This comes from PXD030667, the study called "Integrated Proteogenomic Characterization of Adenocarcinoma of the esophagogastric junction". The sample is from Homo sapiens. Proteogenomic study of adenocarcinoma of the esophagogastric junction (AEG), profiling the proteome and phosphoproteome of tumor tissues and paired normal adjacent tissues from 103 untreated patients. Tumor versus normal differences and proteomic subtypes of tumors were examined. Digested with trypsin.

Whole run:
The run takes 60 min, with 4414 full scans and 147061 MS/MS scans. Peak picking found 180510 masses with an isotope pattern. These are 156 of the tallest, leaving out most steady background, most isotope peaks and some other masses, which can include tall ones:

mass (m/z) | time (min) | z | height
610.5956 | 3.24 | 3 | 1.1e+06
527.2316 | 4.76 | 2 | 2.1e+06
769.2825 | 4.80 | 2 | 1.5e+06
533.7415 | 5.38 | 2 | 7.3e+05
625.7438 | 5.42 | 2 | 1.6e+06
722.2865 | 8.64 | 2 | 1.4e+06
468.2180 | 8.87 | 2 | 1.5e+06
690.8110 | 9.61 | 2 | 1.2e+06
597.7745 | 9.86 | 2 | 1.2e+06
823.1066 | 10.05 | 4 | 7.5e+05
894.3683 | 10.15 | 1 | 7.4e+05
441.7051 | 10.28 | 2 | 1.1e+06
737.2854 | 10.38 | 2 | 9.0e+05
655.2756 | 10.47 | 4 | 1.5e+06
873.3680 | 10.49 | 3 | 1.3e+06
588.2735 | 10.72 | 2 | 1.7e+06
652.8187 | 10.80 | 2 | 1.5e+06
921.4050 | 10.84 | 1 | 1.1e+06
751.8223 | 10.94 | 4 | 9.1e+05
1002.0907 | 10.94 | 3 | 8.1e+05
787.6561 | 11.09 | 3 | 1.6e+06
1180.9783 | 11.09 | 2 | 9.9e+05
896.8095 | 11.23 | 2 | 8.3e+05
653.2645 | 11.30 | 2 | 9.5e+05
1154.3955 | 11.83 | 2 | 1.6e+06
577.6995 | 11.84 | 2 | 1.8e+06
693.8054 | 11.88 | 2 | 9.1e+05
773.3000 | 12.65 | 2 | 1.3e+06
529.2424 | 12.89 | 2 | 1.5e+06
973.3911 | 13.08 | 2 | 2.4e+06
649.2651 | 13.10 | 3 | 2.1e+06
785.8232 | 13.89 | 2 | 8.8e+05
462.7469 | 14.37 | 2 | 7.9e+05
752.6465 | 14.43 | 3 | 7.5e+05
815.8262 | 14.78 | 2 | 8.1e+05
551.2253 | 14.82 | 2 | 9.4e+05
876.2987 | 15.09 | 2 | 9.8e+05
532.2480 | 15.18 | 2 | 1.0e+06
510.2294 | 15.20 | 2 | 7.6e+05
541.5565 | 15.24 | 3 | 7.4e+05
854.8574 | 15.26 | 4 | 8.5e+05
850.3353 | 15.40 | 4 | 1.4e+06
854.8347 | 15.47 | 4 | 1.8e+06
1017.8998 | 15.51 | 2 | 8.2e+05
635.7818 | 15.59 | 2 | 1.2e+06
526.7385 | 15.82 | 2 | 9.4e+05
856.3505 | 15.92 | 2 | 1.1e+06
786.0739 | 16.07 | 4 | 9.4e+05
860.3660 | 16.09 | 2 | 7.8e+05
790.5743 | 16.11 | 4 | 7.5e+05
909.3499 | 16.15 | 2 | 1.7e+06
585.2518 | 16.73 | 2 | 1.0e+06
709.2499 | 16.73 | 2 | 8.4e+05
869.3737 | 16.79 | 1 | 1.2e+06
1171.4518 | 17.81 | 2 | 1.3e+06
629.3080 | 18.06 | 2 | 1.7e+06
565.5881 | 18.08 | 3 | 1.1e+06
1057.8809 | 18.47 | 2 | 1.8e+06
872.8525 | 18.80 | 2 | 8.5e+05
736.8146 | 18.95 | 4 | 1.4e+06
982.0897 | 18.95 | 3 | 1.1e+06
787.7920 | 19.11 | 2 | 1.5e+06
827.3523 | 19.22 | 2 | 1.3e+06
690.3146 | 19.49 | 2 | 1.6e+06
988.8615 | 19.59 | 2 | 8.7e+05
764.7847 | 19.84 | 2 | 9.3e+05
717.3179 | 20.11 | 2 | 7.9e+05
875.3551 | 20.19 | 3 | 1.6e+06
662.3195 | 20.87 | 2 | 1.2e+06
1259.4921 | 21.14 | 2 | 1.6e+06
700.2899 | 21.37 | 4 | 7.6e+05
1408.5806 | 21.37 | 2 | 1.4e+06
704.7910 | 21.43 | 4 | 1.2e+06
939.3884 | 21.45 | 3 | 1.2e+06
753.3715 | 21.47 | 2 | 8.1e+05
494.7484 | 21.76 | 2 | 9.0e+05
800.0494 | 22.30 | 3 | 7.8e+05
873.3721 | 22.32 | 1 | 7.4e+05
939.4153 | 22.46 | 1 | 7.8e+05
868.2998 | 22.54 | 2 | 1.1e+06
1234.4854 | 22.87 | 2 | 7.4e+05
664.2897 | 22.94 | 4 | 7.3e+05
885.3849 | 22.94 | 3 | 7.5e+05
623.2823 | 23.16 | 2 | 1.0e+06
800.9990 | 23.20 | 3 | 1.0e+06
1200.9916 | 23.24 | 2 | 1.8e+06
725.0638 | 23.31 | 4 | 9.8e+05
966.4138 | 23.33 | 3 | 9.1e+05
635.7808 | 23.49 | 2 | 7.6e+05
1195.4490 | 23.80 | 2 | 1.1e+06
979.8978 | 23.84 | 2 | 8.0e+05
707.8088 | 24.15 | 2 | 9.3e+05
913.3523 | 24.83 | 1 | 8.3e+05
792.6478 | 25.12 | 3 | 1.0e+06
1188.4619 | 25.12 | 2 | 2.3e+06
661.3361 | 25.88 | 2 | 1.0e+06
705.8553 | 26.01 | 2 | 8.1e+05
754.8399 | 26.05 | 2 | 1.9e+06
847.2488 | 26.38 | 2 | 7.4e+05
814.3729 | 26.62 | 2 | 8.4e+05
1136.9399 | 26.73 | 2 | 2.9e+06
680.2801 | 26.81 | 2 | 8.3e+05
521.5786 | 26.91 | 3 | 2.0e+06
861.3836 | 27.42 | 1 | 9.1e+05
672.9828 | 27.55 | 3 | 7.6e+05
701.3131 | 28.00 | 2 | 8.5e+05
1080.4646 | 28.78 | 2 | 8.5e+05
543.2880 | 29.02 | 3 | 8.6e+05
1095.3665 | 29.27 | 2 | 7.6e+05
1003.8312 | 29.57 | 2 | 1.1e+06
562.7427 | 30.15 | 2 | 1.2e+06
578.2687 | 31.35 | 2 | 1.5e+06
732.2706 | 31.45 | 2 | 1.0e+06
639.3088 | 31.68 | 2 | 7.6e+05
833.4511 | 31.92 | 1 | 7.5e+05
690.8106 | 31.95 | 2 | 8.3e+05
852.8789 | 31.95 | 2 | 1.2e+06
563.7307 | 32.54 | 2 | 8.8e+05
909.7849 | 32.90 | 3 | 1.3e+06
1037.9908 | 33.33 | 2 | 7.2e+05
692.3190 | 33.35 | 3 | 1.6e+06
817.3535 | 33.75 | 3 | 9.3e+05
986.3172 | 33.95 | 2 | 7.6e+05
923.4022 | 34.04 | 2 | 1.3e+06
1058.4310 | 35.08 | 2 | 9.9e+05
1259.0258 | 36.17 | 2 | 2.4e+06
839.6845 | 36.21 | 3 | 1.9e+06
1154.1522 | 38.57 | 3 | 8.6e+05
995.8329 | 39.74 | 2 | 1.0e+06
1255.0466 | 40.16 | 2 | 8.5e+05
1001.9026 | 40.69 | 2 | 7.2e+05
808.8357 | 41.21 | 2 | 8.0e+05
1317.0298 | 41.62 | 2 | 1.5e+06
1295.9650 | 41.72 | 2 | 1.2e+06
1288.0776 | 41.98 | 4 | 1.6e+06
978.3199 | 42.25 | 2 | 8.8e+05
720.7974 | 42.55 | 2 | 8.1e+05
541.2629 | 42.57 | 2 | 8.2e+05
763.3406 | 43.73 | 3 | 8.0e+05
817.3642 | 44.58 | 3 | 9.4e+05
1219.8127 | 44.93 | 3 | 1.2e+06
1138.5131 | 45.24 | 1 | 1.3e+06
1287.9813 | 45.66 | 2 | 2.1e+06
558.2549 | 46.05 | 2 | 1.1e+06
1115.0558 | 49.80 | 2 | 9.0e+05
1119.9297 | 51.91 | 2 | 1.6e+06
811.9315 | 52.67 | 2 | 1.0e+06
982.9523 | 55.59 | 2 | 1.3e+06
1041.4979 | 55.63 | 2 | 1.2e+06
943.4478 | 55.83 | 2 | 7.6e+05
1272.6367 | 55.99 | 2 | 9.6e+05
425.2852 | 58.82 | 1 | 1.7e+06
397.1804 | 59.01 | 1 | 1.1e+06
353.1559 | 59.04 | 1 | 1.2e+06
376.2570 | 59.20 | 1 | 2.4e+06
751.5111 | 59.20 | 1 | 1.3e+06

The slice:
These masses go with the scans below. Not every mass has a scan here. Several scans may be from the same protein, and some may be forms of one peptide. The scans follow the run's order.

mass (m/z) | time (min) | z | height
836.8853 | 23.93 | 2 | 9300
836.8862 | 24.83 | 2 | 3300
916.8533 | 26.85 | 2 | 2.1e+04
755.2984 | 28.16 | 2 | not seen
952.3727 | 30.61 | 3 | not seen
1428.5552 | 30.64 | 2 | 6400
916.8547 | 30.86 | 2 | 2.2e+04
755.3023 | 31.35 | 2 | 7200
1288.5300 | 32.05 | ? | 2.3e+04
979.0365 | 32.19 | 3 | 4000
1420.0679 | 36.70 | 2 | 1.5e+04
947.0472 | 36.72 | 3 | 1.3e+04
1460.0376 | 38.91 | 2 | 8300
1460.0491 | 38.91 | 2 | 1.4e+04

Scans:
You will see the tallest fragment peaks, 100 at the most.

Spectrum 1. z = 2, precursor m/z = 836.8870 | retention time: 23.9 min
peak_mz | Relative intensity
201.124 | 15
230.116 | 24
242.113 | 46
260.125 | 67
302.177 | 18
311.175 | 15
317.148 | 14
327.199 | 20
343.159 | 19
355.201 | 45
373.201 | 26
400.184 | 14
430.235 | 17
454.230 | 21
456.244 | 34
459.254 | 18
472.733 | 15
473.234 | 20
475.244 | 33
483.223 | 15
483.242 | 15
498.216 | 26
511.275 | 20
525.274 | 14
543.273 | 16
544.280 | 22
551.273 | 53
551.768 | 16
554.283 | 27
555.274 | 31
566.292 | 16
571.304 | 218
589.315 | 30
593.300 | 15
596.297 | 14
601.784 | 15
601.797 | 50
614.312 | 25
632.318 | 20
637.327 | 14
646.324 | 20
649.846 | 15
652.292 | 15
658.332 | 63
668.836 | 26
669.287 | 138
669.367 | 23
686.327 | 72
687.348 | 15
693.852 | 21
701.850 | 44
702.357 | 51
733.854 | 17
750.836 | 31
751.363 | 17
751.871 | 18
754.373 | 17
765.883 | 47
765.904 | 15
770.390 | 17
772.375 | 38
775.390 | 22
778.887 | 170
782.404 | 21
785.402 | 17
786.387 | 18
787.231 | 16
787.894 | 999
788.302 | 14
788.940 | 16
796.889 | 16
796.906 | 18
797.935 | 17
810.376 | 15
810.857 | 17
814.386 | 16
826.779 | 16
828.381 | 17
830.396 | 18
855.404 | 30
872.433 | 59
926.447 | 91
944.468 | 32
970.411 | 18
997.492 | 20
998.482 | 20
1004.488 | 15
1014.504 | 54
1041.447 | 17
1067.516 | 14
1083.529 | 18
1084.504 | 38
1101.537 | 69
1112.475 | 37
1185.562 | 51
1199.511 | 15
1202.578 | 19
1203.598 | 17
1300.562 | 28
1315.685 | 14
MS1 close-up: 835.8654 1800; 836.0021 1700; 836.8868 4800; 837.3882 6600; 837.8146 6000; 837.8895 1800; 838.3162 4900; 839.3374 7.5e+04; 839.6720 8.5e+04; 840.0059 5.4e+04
Annotated peaks: 498.216: y3; 669.287: y5; 970.411: y8; 1041.447: y9; 1112.475: y10; 1199.511: y11; 1300.562: y12; 750.836: y14^2; 260.125: b3; 373.201: b4; 632.318: b7; 1004.488: b11; 571.304: y5-H3PO4; 686.327: y6-H3PO4; 785.402: y7-H3PO4; 872.433: y8-H3PO4; 1014.504: y10-H3PO4; 1101.537: y11-H3PO4; 551.273: y11-H3PO4^2; 1202.578: y12-H3PO4; 601.797: y12-H3PO4^2; 1315.685: y13-H3PO4; 658.332: y13-H3PO4^2; 701.850: y14-H3PO4^2; 242.113: b3-H2O; 355.201: b4-H2O; 456.244: b5-H2O; 543.273: b6-H2O; 614.312: b7-H2O; 772.375: b9-H2O; 787.894: precursor-H3PO4^2; 828.381: precursor-NH3^2; 201.124: int(SL); 702.357: y14-H3PO4^2 13C
Match: TASLTSAASVDGNRS(ph)R, 99%
Source protein: Protein NDRG2 (NDRG2, Q9UN36)

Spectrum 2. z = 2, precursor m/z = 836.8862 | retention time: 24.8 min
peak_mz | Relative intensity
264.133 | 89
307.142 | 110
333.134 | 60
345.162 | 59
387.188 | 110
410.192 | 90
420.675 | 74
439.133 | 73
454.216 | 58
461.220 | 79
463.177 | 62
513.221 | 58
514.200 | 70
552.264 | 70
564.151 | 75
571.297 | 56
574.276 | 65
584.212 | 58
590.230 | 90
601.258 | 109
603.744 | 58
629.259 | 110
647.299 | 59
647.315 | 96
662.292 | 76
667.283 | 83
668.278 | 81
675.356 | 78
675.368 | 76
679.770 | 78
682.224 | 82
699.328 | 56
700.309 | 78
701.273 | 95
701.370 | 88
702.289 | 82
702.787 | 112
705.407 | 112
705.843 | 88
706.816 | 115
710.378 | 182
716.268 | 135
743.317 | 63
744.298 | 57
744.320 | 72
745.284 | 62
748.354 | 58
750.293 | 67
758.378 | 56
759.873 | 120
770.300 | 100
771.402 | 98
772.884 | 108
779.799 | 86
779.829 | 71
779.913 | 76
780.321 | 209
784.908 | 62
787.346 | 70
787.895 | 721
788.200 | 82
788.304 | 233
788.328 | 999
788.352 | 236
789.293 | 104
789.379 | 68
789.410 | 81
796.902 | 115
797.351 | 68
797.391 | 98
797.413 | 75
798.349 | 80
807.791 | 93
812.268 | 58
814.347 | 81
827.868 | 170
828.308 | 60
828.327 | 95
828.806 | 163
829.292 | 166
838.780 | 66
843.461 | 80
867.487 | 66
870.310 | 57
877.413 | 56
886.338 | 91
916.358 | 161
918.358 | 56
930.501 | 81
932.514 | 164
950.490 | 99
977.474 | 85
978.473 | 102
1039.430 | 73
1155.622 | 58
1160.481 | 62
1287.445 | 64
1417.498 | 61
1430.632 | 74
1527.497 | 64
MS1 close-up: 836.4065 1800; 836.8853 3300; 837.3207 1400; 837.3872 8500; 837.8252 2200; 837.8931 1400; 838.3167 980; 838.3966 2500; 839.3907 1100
Annotated peaks: 647.315: y6; 789.379: y8; 977.474: y10; 797.351: b7; 780.321: b7-NH3; 787.895: precursor-H3PO4^2; 827.868: precursor-H2O^2; 978.473: y10 13C
Match: S(ph)RTASLTSAASVDGNR, 50%; else SRTAS(ph)LTSAASVDGNR, 25%; else SRT(ph)ASLTSAASVDGNR, 10%
The fragments leave the site open.
Source protein: Protein NDRG2 (NDRG2, Q9UN36)

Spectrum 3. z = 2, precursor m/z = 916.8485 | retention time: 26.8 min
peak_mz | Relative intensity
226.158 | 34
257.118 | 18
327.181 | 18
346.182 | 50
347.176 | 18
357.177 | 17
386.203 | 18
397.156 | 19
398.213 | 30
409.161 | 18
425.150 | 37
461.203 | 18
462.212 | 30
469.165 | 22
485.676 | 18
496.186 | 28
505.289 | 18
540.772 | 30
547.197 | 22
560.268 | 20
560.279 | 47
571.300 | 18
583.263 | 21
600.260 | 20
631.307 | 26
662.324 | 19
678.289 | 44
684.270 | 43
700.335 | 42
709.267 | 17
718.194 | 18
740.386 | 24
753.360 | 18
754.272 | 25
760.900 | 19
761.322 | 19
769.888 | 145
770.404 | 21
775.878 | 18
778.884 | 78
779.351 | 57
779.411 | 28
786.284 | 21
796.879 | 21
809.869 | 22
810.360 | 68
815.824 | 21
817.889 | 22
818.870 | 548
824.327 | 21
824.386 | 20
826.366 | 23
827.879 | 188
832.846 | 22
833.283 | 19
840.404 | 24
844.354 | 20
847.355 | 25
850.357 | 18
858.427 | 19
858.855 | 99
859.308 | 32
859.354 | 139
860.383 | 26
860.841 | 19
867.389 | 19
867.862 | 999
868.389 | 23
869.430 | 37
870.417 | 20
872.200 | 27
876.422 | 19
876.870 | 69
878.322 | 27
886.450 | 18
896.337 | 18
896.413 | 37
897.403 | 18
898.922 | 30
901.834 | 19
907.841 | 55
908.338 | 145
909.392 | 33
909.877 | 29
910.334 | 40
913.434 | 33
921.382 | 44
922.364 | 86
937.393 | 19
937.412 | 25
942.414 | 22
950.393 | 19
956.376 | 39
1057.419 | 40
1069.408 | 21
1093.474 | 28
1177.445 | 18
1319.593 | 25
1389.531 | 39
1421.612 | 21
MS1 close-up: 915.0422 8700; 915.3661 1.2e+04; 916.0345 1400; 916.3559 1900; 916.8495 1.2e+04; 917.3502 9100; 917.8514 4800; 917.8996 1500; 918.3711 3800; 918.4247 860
Annotated peaks: 346.182: y3; 461.203: y4; 560.279: y5; 956.376: y9; 1057.419: y10; 425.150: b3; 496.186: b4; 709.267: y6-H2O; 700.335: y7-H3PO4; 398.213: b4-H3PO4; 678.289: b6-H3PO4; 859.308: b7-H2O; 937.412: b9-H3PO4; 1389.531: b13-H3PO4; 397.156: a3; 867.862: precursor-H3PO4^2; 907.841: precursor-H2O^2; 908.338: precursor-NH3^2; 469.165: int(S(ph)LTS)
Match: S(ph)RTAS(ph)LTSAAS(ph)VDGNR, 85%; else SRT(ph)AS(ph)LTSAAS(ph)VDGNR, 5%
The fragments leave the site open.
Source protein: Protein NDRG2 (NDRG2, Q9UN36)

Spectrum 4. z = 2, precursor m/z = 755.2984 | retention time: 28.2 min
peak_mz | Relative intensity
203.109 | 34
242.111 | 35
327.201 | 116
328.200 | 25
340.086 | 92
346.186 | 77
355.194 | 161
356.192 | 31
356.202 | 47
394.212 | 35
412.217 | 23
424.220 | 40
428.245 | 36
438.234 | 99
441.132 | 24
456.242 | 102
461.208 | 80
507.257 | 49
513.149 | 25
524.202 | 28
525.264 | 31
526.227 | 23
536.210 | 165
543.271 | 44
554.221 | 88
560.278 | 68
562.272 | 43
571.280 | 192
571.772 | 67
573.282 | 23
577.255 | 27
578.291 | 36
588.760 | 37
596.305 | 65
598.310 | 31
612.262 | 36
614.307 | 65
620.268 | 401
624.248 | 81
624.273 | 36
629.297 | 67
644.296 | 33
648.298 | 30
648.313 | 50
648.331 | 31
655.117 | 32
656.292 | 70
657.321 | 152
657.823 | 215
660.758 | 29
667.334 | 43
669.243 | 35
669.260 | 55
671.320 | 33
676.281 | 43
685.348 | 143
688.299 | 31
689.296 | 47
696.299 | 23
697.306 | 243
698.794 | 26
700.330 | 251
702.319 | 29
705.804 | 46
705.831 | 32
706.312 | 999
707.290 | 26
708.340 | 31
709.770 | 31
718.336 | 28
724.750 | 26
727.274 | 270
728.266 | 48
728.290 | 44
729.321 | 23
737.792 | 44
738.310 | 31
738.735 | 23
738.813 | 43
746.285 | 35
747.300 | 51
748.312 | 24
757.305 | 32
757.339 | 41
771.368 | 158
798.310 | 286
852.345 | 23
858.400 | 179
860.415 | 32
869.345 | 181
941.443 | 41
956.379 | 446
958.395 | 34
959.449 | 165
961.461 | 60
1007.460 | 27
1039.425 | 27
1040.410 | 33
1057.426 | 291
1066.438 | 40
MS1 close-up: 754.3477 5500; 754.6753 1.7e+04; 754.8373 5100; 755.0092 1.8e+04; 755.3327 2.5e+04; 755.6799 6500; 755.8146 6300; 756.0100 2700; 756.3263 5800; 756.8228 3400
Compared with scan 3, the neutral mass is about 323.10 Da lighter. Recurring here: that scan's y3, y4, y5, y9 and y10.
Annotated peaks: 346.186: y3; 461.208: y4; 560.278: y5; 727.274: y6; 798.310: y7; 869.345: y8; 956.379: y9; 1057.426: y10; 669.260: y12^2; 340.086: b3; 554.221: b5; 629.297: y6-H3PO4; 700.330: y7-H3PO4; 771.368: y8-H3PO4; 858.400: y9-H3PO4; 959.449: y10-H3PO4; 1039.425: y10-H2O; 1040.410: y10-NH3; 577.255: y11-NH3^2; 620.268: y12-H3PO4^2; 242.111: b3-H3PO4; 355.194: b4-H3PO4; 456.242: b5-H3PO4; 536.210: b5-H2O; 543.271: b6-H3PO4; 614.307: b7-H3PO4; 685.348: b8-H3PO4; 852.345: b9-H3PO4; 1066.438: b11-H3PO4; 526.227: a5; 706.312: precursor-H3PO4^2; 746.285: precursor-H2O^2
Match: TAS(ph)LTSAAS(ph)VDGNR, 85%; else T(ph)ASLTSAAS(ph)VDGNR, 15%
The fragments leave the site open.
Source protein: Protein NDRG2 (NDRG2, Q9UN36)

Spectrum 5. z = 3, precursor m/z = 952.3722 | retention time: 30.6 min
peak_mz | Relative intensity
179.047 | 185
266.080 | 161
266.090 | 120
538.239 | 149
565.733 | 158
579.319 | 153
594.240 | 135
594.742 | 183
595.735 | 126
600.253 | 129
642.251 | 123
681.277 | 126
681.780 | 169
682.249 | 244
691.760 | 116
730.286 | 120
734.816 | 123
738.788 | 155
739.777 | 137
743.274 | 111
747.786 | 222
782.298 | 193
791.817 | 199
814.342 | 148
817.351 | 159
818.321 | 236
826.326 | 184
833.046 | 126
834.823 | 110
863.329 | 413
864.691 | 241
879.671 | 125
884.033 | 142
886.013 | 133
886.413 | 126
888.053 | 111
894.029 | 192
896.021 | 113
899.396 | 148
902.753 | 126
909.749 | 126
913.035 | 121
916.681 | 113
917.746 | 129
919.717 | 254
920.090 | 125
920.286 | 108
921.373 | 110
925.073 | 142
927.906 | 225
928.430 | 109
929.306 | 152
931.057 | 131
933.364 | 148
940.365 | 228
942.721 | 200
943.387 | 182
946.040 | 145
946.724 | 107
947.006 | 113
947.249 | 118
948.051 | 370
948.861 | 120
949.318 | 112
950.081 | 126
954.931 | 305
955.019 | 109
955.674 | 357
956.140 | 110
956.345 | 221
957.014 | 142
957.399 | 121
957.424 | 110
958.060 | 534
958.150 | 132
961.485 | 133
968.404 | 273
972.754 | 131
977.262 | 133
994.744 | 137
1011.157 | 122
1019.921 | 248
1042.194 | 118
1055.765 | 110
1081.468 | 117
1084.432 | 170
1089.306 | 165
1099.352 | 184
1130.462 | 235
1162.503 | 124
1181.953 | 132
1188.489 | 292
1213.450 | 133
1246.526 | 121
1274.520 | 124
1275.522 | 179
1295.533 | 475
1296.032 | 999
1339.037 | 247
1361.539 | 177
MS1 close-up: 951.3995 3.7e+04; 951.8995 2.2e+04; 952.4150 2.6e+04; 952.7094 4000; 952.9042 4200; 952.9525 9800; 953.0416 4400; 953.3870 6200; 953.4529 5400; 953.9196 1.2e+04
Annotated peaks: 179.047: y1; 266.080: y2; 1130.462: y10; 565.733: y10^2; 594.240: y11^2; 1274.520: y12; 1361.539: y13; 681.277: y13^2; 968.404: y19^2; 538.239: b4; 747.786: b13^2; 834.823: b15^2; 863.329: b16^2; 1295.533: b24^2; 1339.037: b25^2; 682.249: b12-H2O^2; 738.788: b13-H2O^2; 782.298: b14-H2O^2; 826.326: b15-NH3^2; 814.342: b16-H3PO4^2; 1246.526: b24-H3PO4^2; 919.717: precursor-H3PO4^3; 594.742: y11^2 13C; 681.780: y13^2 13C; 1275.522: y12 13C; 1296.032: b24^2 13C
Match: S(ph)RTLS(ph)QSSESGTLSSGPPGHTM(ox)EVSC(cam), 25%; else S(ph)RTLSQS(ph)SESGTLSSGPPGHTM(ox)EVSC(cam), 15%; else S(ph)RTLSQSS(ph)ESGTLSSGPPGHTM(ox)EVSC(cam), 10%; else S(ph)RTLSQSSES(ph)GTLSSGPPGHTM(ox)EVSC(cam), 10%
The fragments leave the site open.
Source protein: Protein NDRG2 (NDRG2, Q9UN36), if the peptide is right

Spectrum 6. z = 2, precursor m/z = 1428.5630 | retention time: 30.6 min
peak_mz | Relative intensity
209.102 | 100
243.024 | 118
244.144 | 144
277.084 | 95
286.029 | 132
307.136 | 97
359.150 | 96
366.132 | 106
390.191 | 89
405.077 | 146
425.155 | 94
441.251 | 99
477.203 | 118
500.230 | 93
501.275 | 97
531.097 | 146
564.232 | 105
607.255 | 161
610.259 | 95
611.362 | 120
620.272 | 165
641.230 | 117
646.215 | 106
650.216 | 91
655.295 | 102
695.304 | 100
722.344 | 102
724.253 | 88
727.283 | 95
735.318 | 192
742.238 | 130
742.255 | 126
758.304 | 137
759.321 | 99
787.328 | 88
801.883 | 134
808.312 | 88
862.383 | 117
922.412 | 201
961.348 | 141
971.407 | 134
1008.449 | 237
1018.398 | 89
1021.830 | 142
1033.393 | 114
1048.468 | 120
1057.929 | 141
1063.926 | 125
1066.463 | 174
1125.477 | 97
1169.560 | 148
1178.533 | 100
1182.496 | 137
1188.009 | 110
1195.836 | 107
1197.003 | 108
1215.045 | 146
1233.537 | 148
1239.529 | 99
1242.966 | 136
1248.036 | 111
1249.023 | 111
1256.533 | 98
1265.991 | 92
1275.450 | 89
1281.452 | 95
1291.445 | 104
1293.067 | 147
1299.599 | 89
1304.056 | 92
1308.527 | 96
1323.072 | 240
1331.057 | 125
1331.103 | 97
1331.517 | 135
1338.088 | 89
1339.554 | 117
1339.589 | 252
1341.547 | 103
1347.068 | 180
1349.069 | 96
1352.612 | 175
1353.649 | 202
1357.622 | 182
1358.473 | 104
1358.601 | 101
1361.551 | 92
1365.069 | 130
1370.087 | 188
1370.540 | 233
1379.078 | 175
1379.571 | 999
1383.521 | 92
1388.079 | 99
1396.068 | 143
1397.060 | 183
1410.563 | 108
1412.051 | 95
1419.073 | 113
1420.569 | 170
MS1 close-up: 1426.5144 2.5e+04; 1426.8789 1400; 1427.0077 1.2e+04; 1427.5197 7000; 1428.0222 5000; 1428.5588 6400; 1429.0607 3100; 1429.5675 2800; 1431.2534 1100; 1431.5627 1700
Annotated peaks: 641.230: y5; 1033.393: y9; 1361.551: y13; 425.155: b3; 724.253: y6-H2O; 1066.463: y10-CH4SO; 607.255: b5-H3PO4; 735.318: b6-H3PO4; 1125.477: b10-H3PO4; 1182.496: b11-H3PO4; 1008.449: b20-H3PO4^2; 1197.003: b23-H3PO4^2; 1379.078: precursor-H3PO4^2; 1396.068: precursor-CH4SO^2; 1419.073: precursor-H2O^2; 1379.571: precursor-H3PO4^2 13C
Match: S(ph)RTLS(ph)QSSESGTLSSGPPGHTM(ox)EVSC(cam) selected as M+1, 65%; else S(ph)RT(ph)LSQSSESGTLSSGPPGHTM(ox)EVSC(cam) selected as M+1, 5%; else S(ph)RTLSQSSES(ph)GTLSSGPPGHTM(ox)EVSC(cam) selected as M+1, 5%; else S(ph)RTLSQSS(ph)ESGTLSSGPPGHTM(ox)EVSC(cam) selected as M+1, 5%
The fragments leave the site open.
Source protein: Protein NDRG2 (NDRG2, Q9UN36)

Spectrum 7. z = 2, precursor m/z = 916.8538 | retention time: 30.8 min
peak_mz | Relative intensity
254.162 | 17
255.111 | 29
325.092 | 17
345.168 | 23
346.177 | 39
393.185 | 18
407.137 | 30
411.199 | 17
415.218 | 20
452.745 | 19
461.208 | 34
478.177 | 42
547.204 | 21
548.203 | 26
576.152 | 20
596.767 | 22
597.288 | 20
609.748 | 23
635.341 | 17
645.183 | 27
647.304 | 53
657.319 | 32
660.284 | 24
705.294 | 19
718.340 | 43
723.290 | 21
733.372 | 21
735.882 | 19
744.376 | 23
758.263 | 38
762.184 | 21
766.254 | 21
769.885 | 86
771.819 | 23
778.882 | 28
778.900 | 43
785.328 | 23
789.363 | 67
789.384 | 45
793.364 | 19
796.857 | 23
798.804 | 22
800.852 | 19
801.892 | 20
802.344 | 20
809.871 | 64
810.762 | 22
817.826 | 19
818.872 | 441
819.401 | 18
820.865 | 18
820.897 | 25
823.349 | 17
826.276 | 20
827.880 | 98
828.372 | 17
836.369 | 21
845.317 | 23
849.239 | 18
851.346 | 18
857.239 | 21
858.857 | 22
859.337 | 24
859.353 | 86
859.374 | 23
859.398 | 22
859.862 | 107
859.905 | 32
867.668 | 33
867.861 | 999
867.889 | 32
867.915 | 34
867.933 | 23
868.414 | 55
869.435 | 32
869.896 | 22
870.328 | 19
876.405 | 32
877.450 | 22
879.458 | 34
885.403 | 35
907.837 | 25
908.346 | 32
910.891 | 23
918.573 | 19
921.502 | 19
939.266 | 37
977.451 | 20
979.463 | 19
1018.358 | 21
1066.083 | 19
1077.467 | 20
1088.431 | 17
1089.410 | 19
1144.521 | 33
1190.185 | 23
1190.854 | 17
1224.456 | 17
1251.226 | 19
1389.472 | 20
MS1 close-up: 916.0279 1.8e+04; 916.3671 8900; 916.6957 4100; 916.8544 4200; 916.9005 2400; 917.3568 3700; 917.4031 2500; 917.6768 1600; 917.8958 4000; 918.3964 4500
Annotated peaks: 346.177: y3; 461.208: y4; 647.304: y6; 718.340: y7; 789.384: y8; 876.405: y9; 977.451: y10; 576.152: b4; 859.398: y9-NH3; 407.137: b3-H3PO4; 478.177: b4-H3PO4; 645.183: b5-H3PO4; 758.263: b6-H3PO4; 939.266: b7-H2O; 867.861: precursor-H3PO4^2; 907.837: precursor-H2O^2; 908.346: precursor-NH3^2
Match: S(ph)RT(ph)AS(ph)LTSAASVDGNR, 95%
Source protein: Protein NDRG2 (NDRG2, Q9UN36)

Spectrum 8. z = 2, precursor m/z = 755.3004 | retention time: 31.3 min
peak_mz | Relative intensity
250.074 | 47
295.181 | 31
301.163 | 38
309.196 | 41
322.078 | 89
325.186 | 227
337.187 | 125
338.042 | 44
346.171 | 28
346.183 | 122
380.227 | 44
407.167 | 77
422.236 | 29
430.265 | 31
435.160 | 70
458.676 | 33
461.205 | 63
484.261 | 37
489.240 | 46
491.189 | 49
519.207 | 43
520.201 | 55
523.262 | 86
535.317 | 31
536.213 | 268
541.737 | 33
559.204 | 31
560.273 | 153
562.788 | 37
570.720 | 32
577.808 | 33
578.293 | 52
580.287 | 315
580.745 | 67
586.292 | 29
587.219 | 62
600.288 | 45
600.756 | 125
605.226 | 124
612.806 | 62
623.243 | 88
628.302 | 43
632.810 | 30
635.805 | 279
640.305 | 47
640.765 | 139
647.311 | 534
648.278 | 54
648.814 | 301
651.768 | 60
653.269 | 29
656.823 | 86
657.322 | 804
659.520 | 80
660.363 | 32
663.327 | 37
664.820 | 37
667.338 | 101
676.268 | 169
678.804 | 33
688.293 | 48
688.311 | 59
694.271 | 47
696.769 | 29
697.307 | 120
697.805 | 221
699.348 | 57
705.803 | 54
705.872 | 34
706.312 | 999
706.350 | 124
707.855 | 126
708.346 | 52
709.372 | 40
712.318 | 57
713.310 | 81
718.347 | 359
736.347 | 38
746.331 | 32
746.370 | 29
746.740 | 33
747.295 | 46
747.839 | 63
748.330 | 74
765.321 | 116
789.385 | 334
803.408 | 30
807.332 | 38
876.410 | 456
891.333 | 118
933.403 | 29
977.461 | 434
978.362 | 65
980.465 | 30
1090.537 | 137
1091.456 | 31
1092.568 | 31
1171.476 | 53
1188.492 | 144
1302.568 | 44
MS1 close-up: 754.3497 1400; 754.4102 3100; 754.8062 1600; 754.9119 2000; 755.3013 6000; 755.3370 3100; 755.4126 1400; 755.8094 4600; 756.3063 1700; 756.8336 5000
Same precursor as scan 4, but 3 min later. A modification may sit on another residue here, which would move the fragments between the two sites. Shared peaks include scan 4's y3, y4 and y5.
Annotated peaks: 346.183: y3; 461.205: y4; 560.273: y5; 647.311: y6; 718.347: y7; 789.385: y8; 876.410: y9; 977.461: y10; 489.240: y10^2; 1090.537: y11; 580.287: y12-H3PO4^2; 322.078: b3-H3PO4; 435.160: b4-H3PO4; 536.213: b5-H3PO4; 623.243: b6-H3PO4; 694.271: b7-H3PO4; 765.321: b8-H3PO4; 706.312: precursor-H3PO4^2
Match: T(ph)AS(ph)LTSAASVDGNR, 99%
Source protein: Protein NDRG2 (NDRG2, Q9UN36)

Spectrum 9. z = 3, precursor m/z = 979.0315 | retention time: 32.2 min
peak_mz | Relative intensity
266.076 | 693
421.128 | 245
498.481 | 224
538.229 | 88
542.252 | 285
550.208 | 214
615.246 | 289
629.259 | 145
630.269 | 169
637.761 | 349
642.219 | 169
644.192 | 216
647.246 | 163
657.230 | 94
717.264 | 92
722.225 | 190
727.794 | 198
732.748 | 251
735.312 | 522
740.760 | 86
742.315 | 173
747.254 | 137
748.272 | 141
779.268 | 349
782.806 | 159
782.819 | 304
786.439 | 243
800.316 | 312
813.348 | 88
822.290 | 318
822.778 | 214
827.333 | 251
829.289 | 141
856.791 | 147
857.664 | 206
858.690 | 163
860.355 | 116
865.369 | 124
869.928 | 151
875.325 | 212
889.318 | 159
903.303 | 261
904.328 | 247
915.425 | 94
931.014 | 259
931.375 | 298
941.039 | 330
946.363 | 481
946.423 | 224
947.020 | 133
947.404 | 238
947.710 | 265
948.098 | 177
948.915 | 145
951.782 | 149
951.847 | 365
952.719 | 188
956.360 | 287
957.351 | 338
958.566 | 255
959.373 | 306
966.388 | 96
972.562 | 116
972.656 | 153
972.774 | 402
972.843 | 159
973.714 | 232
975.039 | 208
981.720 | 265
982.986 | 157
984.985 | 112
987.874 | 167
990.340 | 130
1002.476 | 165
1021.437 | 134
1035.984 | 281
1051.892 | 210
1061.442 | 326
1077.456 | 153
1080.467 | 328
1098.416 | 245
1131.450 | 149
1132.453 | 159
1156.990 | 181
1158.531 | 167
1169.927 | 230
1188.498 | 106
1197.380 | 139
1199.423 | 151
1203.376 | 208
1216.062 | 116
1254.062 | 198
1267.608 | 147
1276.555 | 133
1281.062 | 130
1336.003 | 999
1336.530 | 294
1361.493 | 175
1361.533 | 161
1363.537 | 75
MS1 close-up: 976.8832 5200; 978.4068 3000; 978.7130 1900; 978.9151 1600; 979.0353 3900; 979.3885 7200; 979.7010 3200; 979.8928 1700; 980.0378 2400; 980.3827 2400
Annotated peaks: 266.076: y2; 637.761: y12^2; 1361.533: y13; 860.355: y17^2; 1051.892: y20^2; 1199.423: y22^2; 538.229: b4; 903.303: b16^2; 951.847: b17^2; 959.373: y19-H2O^2; 735.312: b6-H3PO4; 722.225: b12-H2O^2; 779.268: b13-NH3^2; 822.290: b14-H2O^2; 822.778: b14-NH3^2; 946.363: precursor-H3PO4^3
Match: S(ph)RTLS(ph)QS(ph)SESGTLSSGPPGHTM(ox)EVSC(cam), 15%; else S(ph)RTLS(ph)QSS(ph)ESGTLSSGPPGHTM(ox)EVSC(cam), 15%
The fragments leave the site open.
Source protein: Protein NDRG2 (NDRG2, Q9UN36), if the peptide is right

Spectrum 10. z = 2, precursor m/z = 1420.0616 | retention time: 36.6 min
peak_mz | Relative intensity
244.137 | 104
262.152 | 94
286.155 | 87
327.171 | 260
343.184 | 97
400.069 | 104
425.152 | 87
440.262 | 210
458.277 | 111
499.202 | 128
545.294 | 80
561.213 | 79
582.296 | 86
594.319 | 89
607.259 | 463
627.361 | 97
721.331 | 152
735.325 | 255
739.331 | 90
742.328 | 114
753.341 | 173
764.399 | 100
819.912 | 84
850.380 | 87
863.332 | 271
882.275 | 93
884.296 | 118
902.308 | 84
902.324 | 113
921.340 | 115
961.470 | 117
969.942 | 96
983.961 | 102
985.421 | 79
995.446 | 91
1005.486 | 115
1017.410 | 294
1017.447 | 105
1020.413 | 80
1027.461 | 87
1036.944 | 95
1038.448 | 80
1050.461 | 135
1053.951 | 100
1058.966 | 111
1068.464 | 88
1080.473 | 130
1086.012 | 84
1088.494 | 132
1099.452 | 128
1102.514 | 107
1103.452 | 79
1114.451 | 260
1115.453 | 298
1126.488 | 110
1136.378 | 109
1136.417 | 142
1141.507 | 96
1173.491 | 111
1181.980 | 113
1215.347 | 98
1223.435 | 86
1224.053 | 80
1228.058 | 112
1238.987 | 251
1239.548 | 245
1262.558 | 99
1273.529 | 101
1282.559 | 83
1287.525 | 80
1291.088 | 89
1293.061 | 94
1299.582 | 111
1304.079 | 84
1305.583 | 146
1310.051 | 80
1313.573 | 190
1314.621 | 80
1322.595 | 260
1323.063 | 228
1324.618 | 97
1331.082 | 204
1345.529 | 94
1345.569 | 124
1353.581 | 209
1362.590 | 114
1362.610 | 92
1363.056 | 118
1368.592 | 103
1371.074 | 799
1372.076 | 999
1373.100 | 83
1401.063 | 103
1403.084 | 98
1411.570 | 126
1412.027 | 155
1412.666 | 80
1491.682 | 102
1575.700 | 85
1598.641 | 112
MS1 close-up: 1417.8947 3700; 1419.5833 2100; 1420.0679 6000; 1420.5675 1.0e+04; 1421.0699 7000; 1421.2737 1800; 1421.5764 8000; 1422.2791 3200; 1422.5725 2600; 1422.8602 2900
Annotated peaks: 863.332: y7; 1017.410: y9; 1114.451: y10; 1345.569: y13; 425.152: b3; 1136.417: b9; 1223.435: b10; 1173.491: b22^2; 1287.525: b24^2; 327.171: b3-H3PO4; 440.262: b4-H3PO4; 607.259: b5-H3PO4; 735.325: b6-H3PO4; 902.324: b7-H2O; 742.328: b14-H3PO4^2; 1058.966: b21-H3PO4^2; 1099.452: b21-NH3^2; 1371.074: precursor-H3PO4^2; 1411.570: precursor-NH3^2; 1115.453: y10 13C
Match: S(ph)RTLS(ph)QSSESGTLSSGPPGHTMEVSC(cam), 90%; else SRT(ph)LS(ph)QSSESGTLSSGPPGHTMEVSC(cam), 5%
The fragments leave the site open.
Source protein: Protein NDRG2 (NDRG2, Q9UN36)

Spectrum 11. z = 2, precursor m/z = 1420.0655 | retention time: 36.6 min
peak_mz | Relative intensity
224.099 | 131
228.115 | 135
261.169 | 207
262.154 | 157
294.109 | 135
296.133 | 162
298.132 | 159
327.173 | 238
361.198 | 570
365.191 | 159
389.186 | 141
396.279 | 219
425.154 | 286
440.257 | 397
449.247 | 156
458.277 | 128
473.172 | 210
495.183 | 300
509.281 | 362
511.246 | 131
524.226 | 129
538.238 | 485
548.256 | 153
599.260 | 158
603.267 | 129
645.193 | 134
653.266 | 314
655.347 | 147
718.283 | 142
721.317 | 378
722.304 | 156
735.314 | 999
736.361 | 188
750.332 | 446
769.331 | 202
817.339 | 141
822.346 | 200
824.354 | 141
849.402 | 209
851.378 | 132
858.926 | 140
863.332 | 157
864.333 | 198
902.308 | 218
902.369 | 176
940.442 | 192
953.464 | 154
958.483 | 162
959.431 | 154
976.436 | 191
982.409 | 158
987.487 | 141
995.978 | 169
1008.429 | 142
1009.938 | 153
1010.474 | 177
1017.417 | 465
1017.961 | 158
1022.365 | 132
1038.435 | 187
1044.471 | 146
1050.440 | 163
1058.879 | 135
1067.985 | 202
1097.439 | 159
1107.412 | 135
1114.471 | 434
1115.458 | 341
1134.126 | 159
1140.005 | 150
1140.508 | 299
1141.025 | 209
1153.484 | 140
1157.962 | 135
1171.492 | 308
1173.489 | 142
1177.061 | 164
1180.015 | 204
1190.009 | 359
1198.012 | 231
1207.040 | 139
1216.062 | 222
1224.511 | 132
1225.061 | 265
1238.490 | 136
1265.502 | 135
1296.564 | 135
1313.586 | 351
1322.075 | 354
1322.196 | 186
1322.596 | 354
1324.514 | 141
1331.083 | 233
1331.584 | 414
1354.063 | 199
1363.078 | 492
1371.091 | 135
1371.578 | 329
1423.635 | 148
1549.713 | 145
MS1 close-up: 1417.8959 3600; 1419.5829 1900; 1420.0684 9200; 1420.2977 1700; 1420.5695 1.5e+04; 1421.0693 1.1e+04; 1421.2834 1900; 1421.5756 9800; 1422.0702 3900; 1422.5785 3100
Annotated peaks: 863.332: y7; 1017.417: y9; 1114.471: y10; 1171.492: y11; 425.154: b3; 538.238: b4; 1173.489: b22^2; 1153.484: y11-H2O; 327.173: b3-H3PO4; 440.257: b4-H3PO4; 735.314: b6-H3PO4; 822.346: b7-H3PO4; 902.308: b7-H2O; 1038.435: b9-H3PO4; 1008.429: b20-H3PO4^2; 1371.091: precursor-H3PO4^2
Match: S(ph)RTLS(ph)QSSESGTLSSGPPGHTMEVSC(cam), 25%; else S(ph)RTLSQS(ph)SESGTLSSGPPGHTMEVSC(cam), 25%; else S(ph)RTLSQSS(ph)ESGTLSSGPPGHTMEVSC(cam), 10%; else S(ph)RTLSQSSESGTLSS(ph)GPPGHTMEVSC(cam), 5%
The fragments leave the site open.
Source protein: Protein NDRG2 (NDRG2, Q9UN36), if the peptide is right

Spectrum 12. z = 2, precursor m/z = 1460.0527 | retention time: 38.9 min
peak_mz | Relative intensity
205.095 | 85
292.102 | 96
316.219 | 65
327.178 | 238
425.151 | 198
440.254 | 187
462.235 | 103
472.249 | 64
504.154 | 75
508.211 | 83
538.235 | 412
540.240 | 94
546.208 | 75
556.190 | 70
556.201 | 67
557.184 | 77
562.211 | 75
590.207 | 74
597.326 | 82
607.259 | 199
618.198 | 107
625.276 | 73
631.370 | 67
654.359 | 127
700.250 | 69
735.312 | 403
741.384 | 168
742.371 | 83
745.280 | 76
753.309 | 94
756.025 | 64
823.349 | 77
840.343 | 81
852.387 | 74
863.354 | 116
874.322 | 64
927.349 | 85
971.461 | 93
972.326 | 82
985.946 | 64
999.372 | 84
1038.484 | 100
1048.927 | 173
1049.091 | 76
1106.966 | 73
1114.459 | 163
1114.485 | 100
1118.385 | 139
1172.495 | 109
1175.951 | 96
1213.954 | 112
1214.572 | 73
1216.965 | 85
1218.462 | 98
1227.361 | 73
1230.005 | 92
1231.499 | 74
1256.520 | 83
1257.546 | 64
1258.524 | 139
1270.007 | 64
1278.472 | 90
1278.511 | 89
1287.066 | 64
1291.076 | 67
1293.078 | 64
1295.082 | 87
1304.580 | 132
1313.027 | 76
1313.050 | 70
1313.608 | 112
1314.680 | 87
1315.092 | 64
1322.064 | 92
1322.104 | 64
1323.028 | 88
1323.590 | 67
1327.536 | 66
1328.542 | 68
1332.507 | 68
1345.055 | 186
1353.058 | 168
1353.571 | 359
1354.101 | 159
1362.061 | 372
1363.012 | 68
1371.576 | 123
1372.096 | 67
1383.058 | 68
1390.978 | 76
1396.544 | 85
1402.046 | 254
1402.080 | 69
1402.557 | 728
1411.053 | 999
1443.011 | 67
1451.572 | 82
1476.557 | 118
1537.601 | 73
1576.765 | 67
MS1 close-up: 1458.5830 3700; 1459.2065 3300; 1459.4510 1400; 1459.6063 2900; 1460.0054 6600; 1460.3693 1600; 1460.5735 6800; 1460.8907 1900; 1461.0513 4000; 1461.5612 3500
Annotated peaks: 863.354: y7; 1114.459: y10; 1258.524: y12; 852.387: y17^2; 425.151: b3; 538.235: b4; 1327.536: b24^2; 327.178: b3-H3PO4; 440.254: b4-H3PO4; 607.259: b5-H3PO4; 735.312: b6-H3PO4; 1118.385: b9-H3PO4; 1476.557: b13-H3PO4; 1278.511: b24-H3PO4^2; 1322.064: b25-H3PO4^2; 1411.053: precursor-H3PO4^2
Match: S(ph)RTLS(ph)QSS(ph)ESGTLSSGPPGHTMEVSC(cam), 25%; else S(ph)RTLS(ph)QS(ph)SESGTLSSGPPGHTMEVSC(cam), 15%; else S(ph)RTLSQS(ph)S(ph)ESGTLSSGPPGHTMEVSC(cam), 5%
The fragments leave the site open.
Source protein: Protein NDRG2 (NDRG2, Q9UN36), if the peptide is right

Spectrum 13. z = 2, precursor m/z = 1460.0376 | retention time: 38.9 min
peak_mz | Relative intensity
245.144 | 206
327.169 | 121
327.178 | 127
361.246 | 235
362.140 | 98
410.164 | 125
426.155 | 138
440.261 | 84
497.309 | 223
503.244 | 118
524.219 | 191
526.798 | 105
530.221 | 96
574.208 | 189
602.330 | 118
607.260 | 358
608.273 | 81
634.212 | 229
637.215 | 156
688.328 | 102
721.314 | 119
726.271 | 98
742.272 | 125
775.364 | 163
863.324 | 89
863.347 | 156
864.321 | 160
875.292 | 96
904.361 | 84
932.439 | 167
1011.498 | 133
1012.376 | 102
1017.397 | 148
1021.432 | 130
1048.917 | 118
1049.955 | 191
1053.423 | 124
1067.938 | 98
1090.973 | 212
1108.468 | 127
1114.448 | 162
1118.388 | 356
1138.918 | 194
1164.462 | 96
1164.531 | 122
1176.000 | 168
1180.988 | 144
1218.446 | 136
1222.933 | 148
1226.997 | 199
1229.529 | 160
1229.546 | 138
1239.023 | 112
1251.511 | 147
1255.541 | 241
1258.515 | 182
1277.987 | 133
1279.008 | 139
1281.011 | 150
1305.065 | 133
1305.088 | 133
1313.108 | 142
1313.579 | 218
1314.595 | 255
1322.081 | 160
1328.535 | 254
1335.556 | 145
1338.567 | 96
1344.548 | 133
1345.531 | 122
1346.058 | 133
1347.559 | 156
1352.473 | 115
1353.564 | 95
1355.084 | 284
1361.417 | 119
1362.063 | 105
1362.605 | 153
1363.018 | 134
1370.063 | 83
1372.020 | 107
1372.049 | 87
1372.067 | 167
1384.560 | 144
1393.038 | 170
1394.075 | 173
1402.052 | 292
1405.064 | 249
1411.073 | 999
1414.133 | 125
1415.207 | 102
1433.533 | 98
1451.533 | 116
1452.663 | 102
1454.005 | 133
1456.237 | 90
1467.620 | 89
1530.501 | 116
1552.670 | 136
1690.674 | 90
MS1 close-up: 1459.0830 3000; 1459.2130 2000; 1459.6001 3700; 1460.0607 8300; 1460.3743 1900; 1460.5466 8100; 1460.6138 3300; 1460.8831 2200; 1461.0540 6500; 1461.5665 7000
Annotated peaks: 726.271: y6; 863.347: y7; 1017.397: y9; 1114.448: y10; 1258.515: y12; 1345.531: y13; 1277.987: b23^2; 327.178: b3-H3PO4; 440.261: b4-H3PO4; 607.260: b5-H3PO4; 1118.388: b9-H3PO4; 1138.918: b21-H2O^2; 1164.462: b22-H3PO4^2; 1411.073: precursor-H3PO4^2; 1451.533: precursor-NH3^2; 524.219: int(PGHTM)
Match: S(ph)RTLS(ph)QSS(ph)ESGTLSSGPPGHTMEVSC(cam), 45%; else S(ph)RTLS(ph)QS(ph)SESGTLSSGPPGHTMEVSC(cam), 20%; else S(ph)RTLS(ph)QSSES(ph)GTLSSGPPGHTMEVSC(cam), 10%; else S(ph)RTLSQS(ph)S(ph)ESGTLSSGPPGHTMEVSC(cam), 5%
The fragments leave the site open.
Source protein: Protein NDRG2 (NDRG2, Q9UN36), if the peptide is right

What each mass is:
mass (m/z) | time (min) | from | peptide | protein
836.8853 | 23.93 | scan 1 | TASLTSAASVDGNRS(ph)R | NDRG2
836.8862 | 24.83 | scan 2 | S(ph)RTASLTSAASVDGNR (site uncertain) | NDRG2
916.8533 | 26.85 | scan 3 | S(ph)RTAS(ph)LTSAAS(ph)VDGNR (site uncertain) | NDRG2
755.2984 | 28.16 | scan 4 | TAS(ph)LTSAAS(ph)VDGNR (site uncertain) | NDRG2
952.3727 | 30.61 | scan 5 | S(ph)RTLS(ph)QSSESGTLSSGPPGHTM(ox)EVSC(cam) (only a guess) | NDRG2, if the peptide is right
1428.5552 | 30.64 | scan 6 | S(ph)RTLS(ph)QSSESGTLSSGPPGHTM(ox)EVSC(cam) selected as M+1 (site uncertain) | NDRG2
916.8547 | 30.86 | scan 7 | S(ph)RT(ph)AS(ph)LTSAASVDGNR | NDRG2
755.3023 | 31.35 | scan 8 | T(ph)AS(ph)LTSAASVDGNR | NDRG2
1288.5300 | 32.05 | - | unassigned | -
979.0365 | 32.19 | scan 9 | S(ph)RTLS(ph)QS(ph)SESGTLSSGPPGHTM(ox)EVSC(cam) (only a guess) | NDRG2, if the peptide is right
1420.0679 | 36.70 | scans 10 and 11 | S(ph)RTLS(ph)QSSESGTLSSGPPGHTMEVSC(cam) (site uncertain) | NDRG2
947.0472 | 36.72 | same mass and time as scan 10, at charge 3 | S(ph)RTLS(ph)QSSESGTLSSGPPGHTMEVSC(cam) (site uncertain) | NDRG2
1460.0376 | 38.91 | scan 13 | S(ph)RTLS(ph)QSS(ph)ESGTLSSGPPGHTMEVSC(cam) (only a guess) | NDRG2, if the peptide is right
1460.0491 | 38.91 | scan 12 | S(ph)RTLS(ph)QSS(ph)ESGTLSSGPPGHTMEVSC(cam) (only a guess) | NDRG2, if the peptide is right

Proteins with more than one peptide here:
- Scans 1, 2, 3, 4, 6, 7, 8 and 10: 4 peptides of Protein NDRG2 (NDRG2, Q9UN36). These scans cover residues 328-371 of its 371 residues. Scans 5, 9, 11, 12 and 13 may belong here too.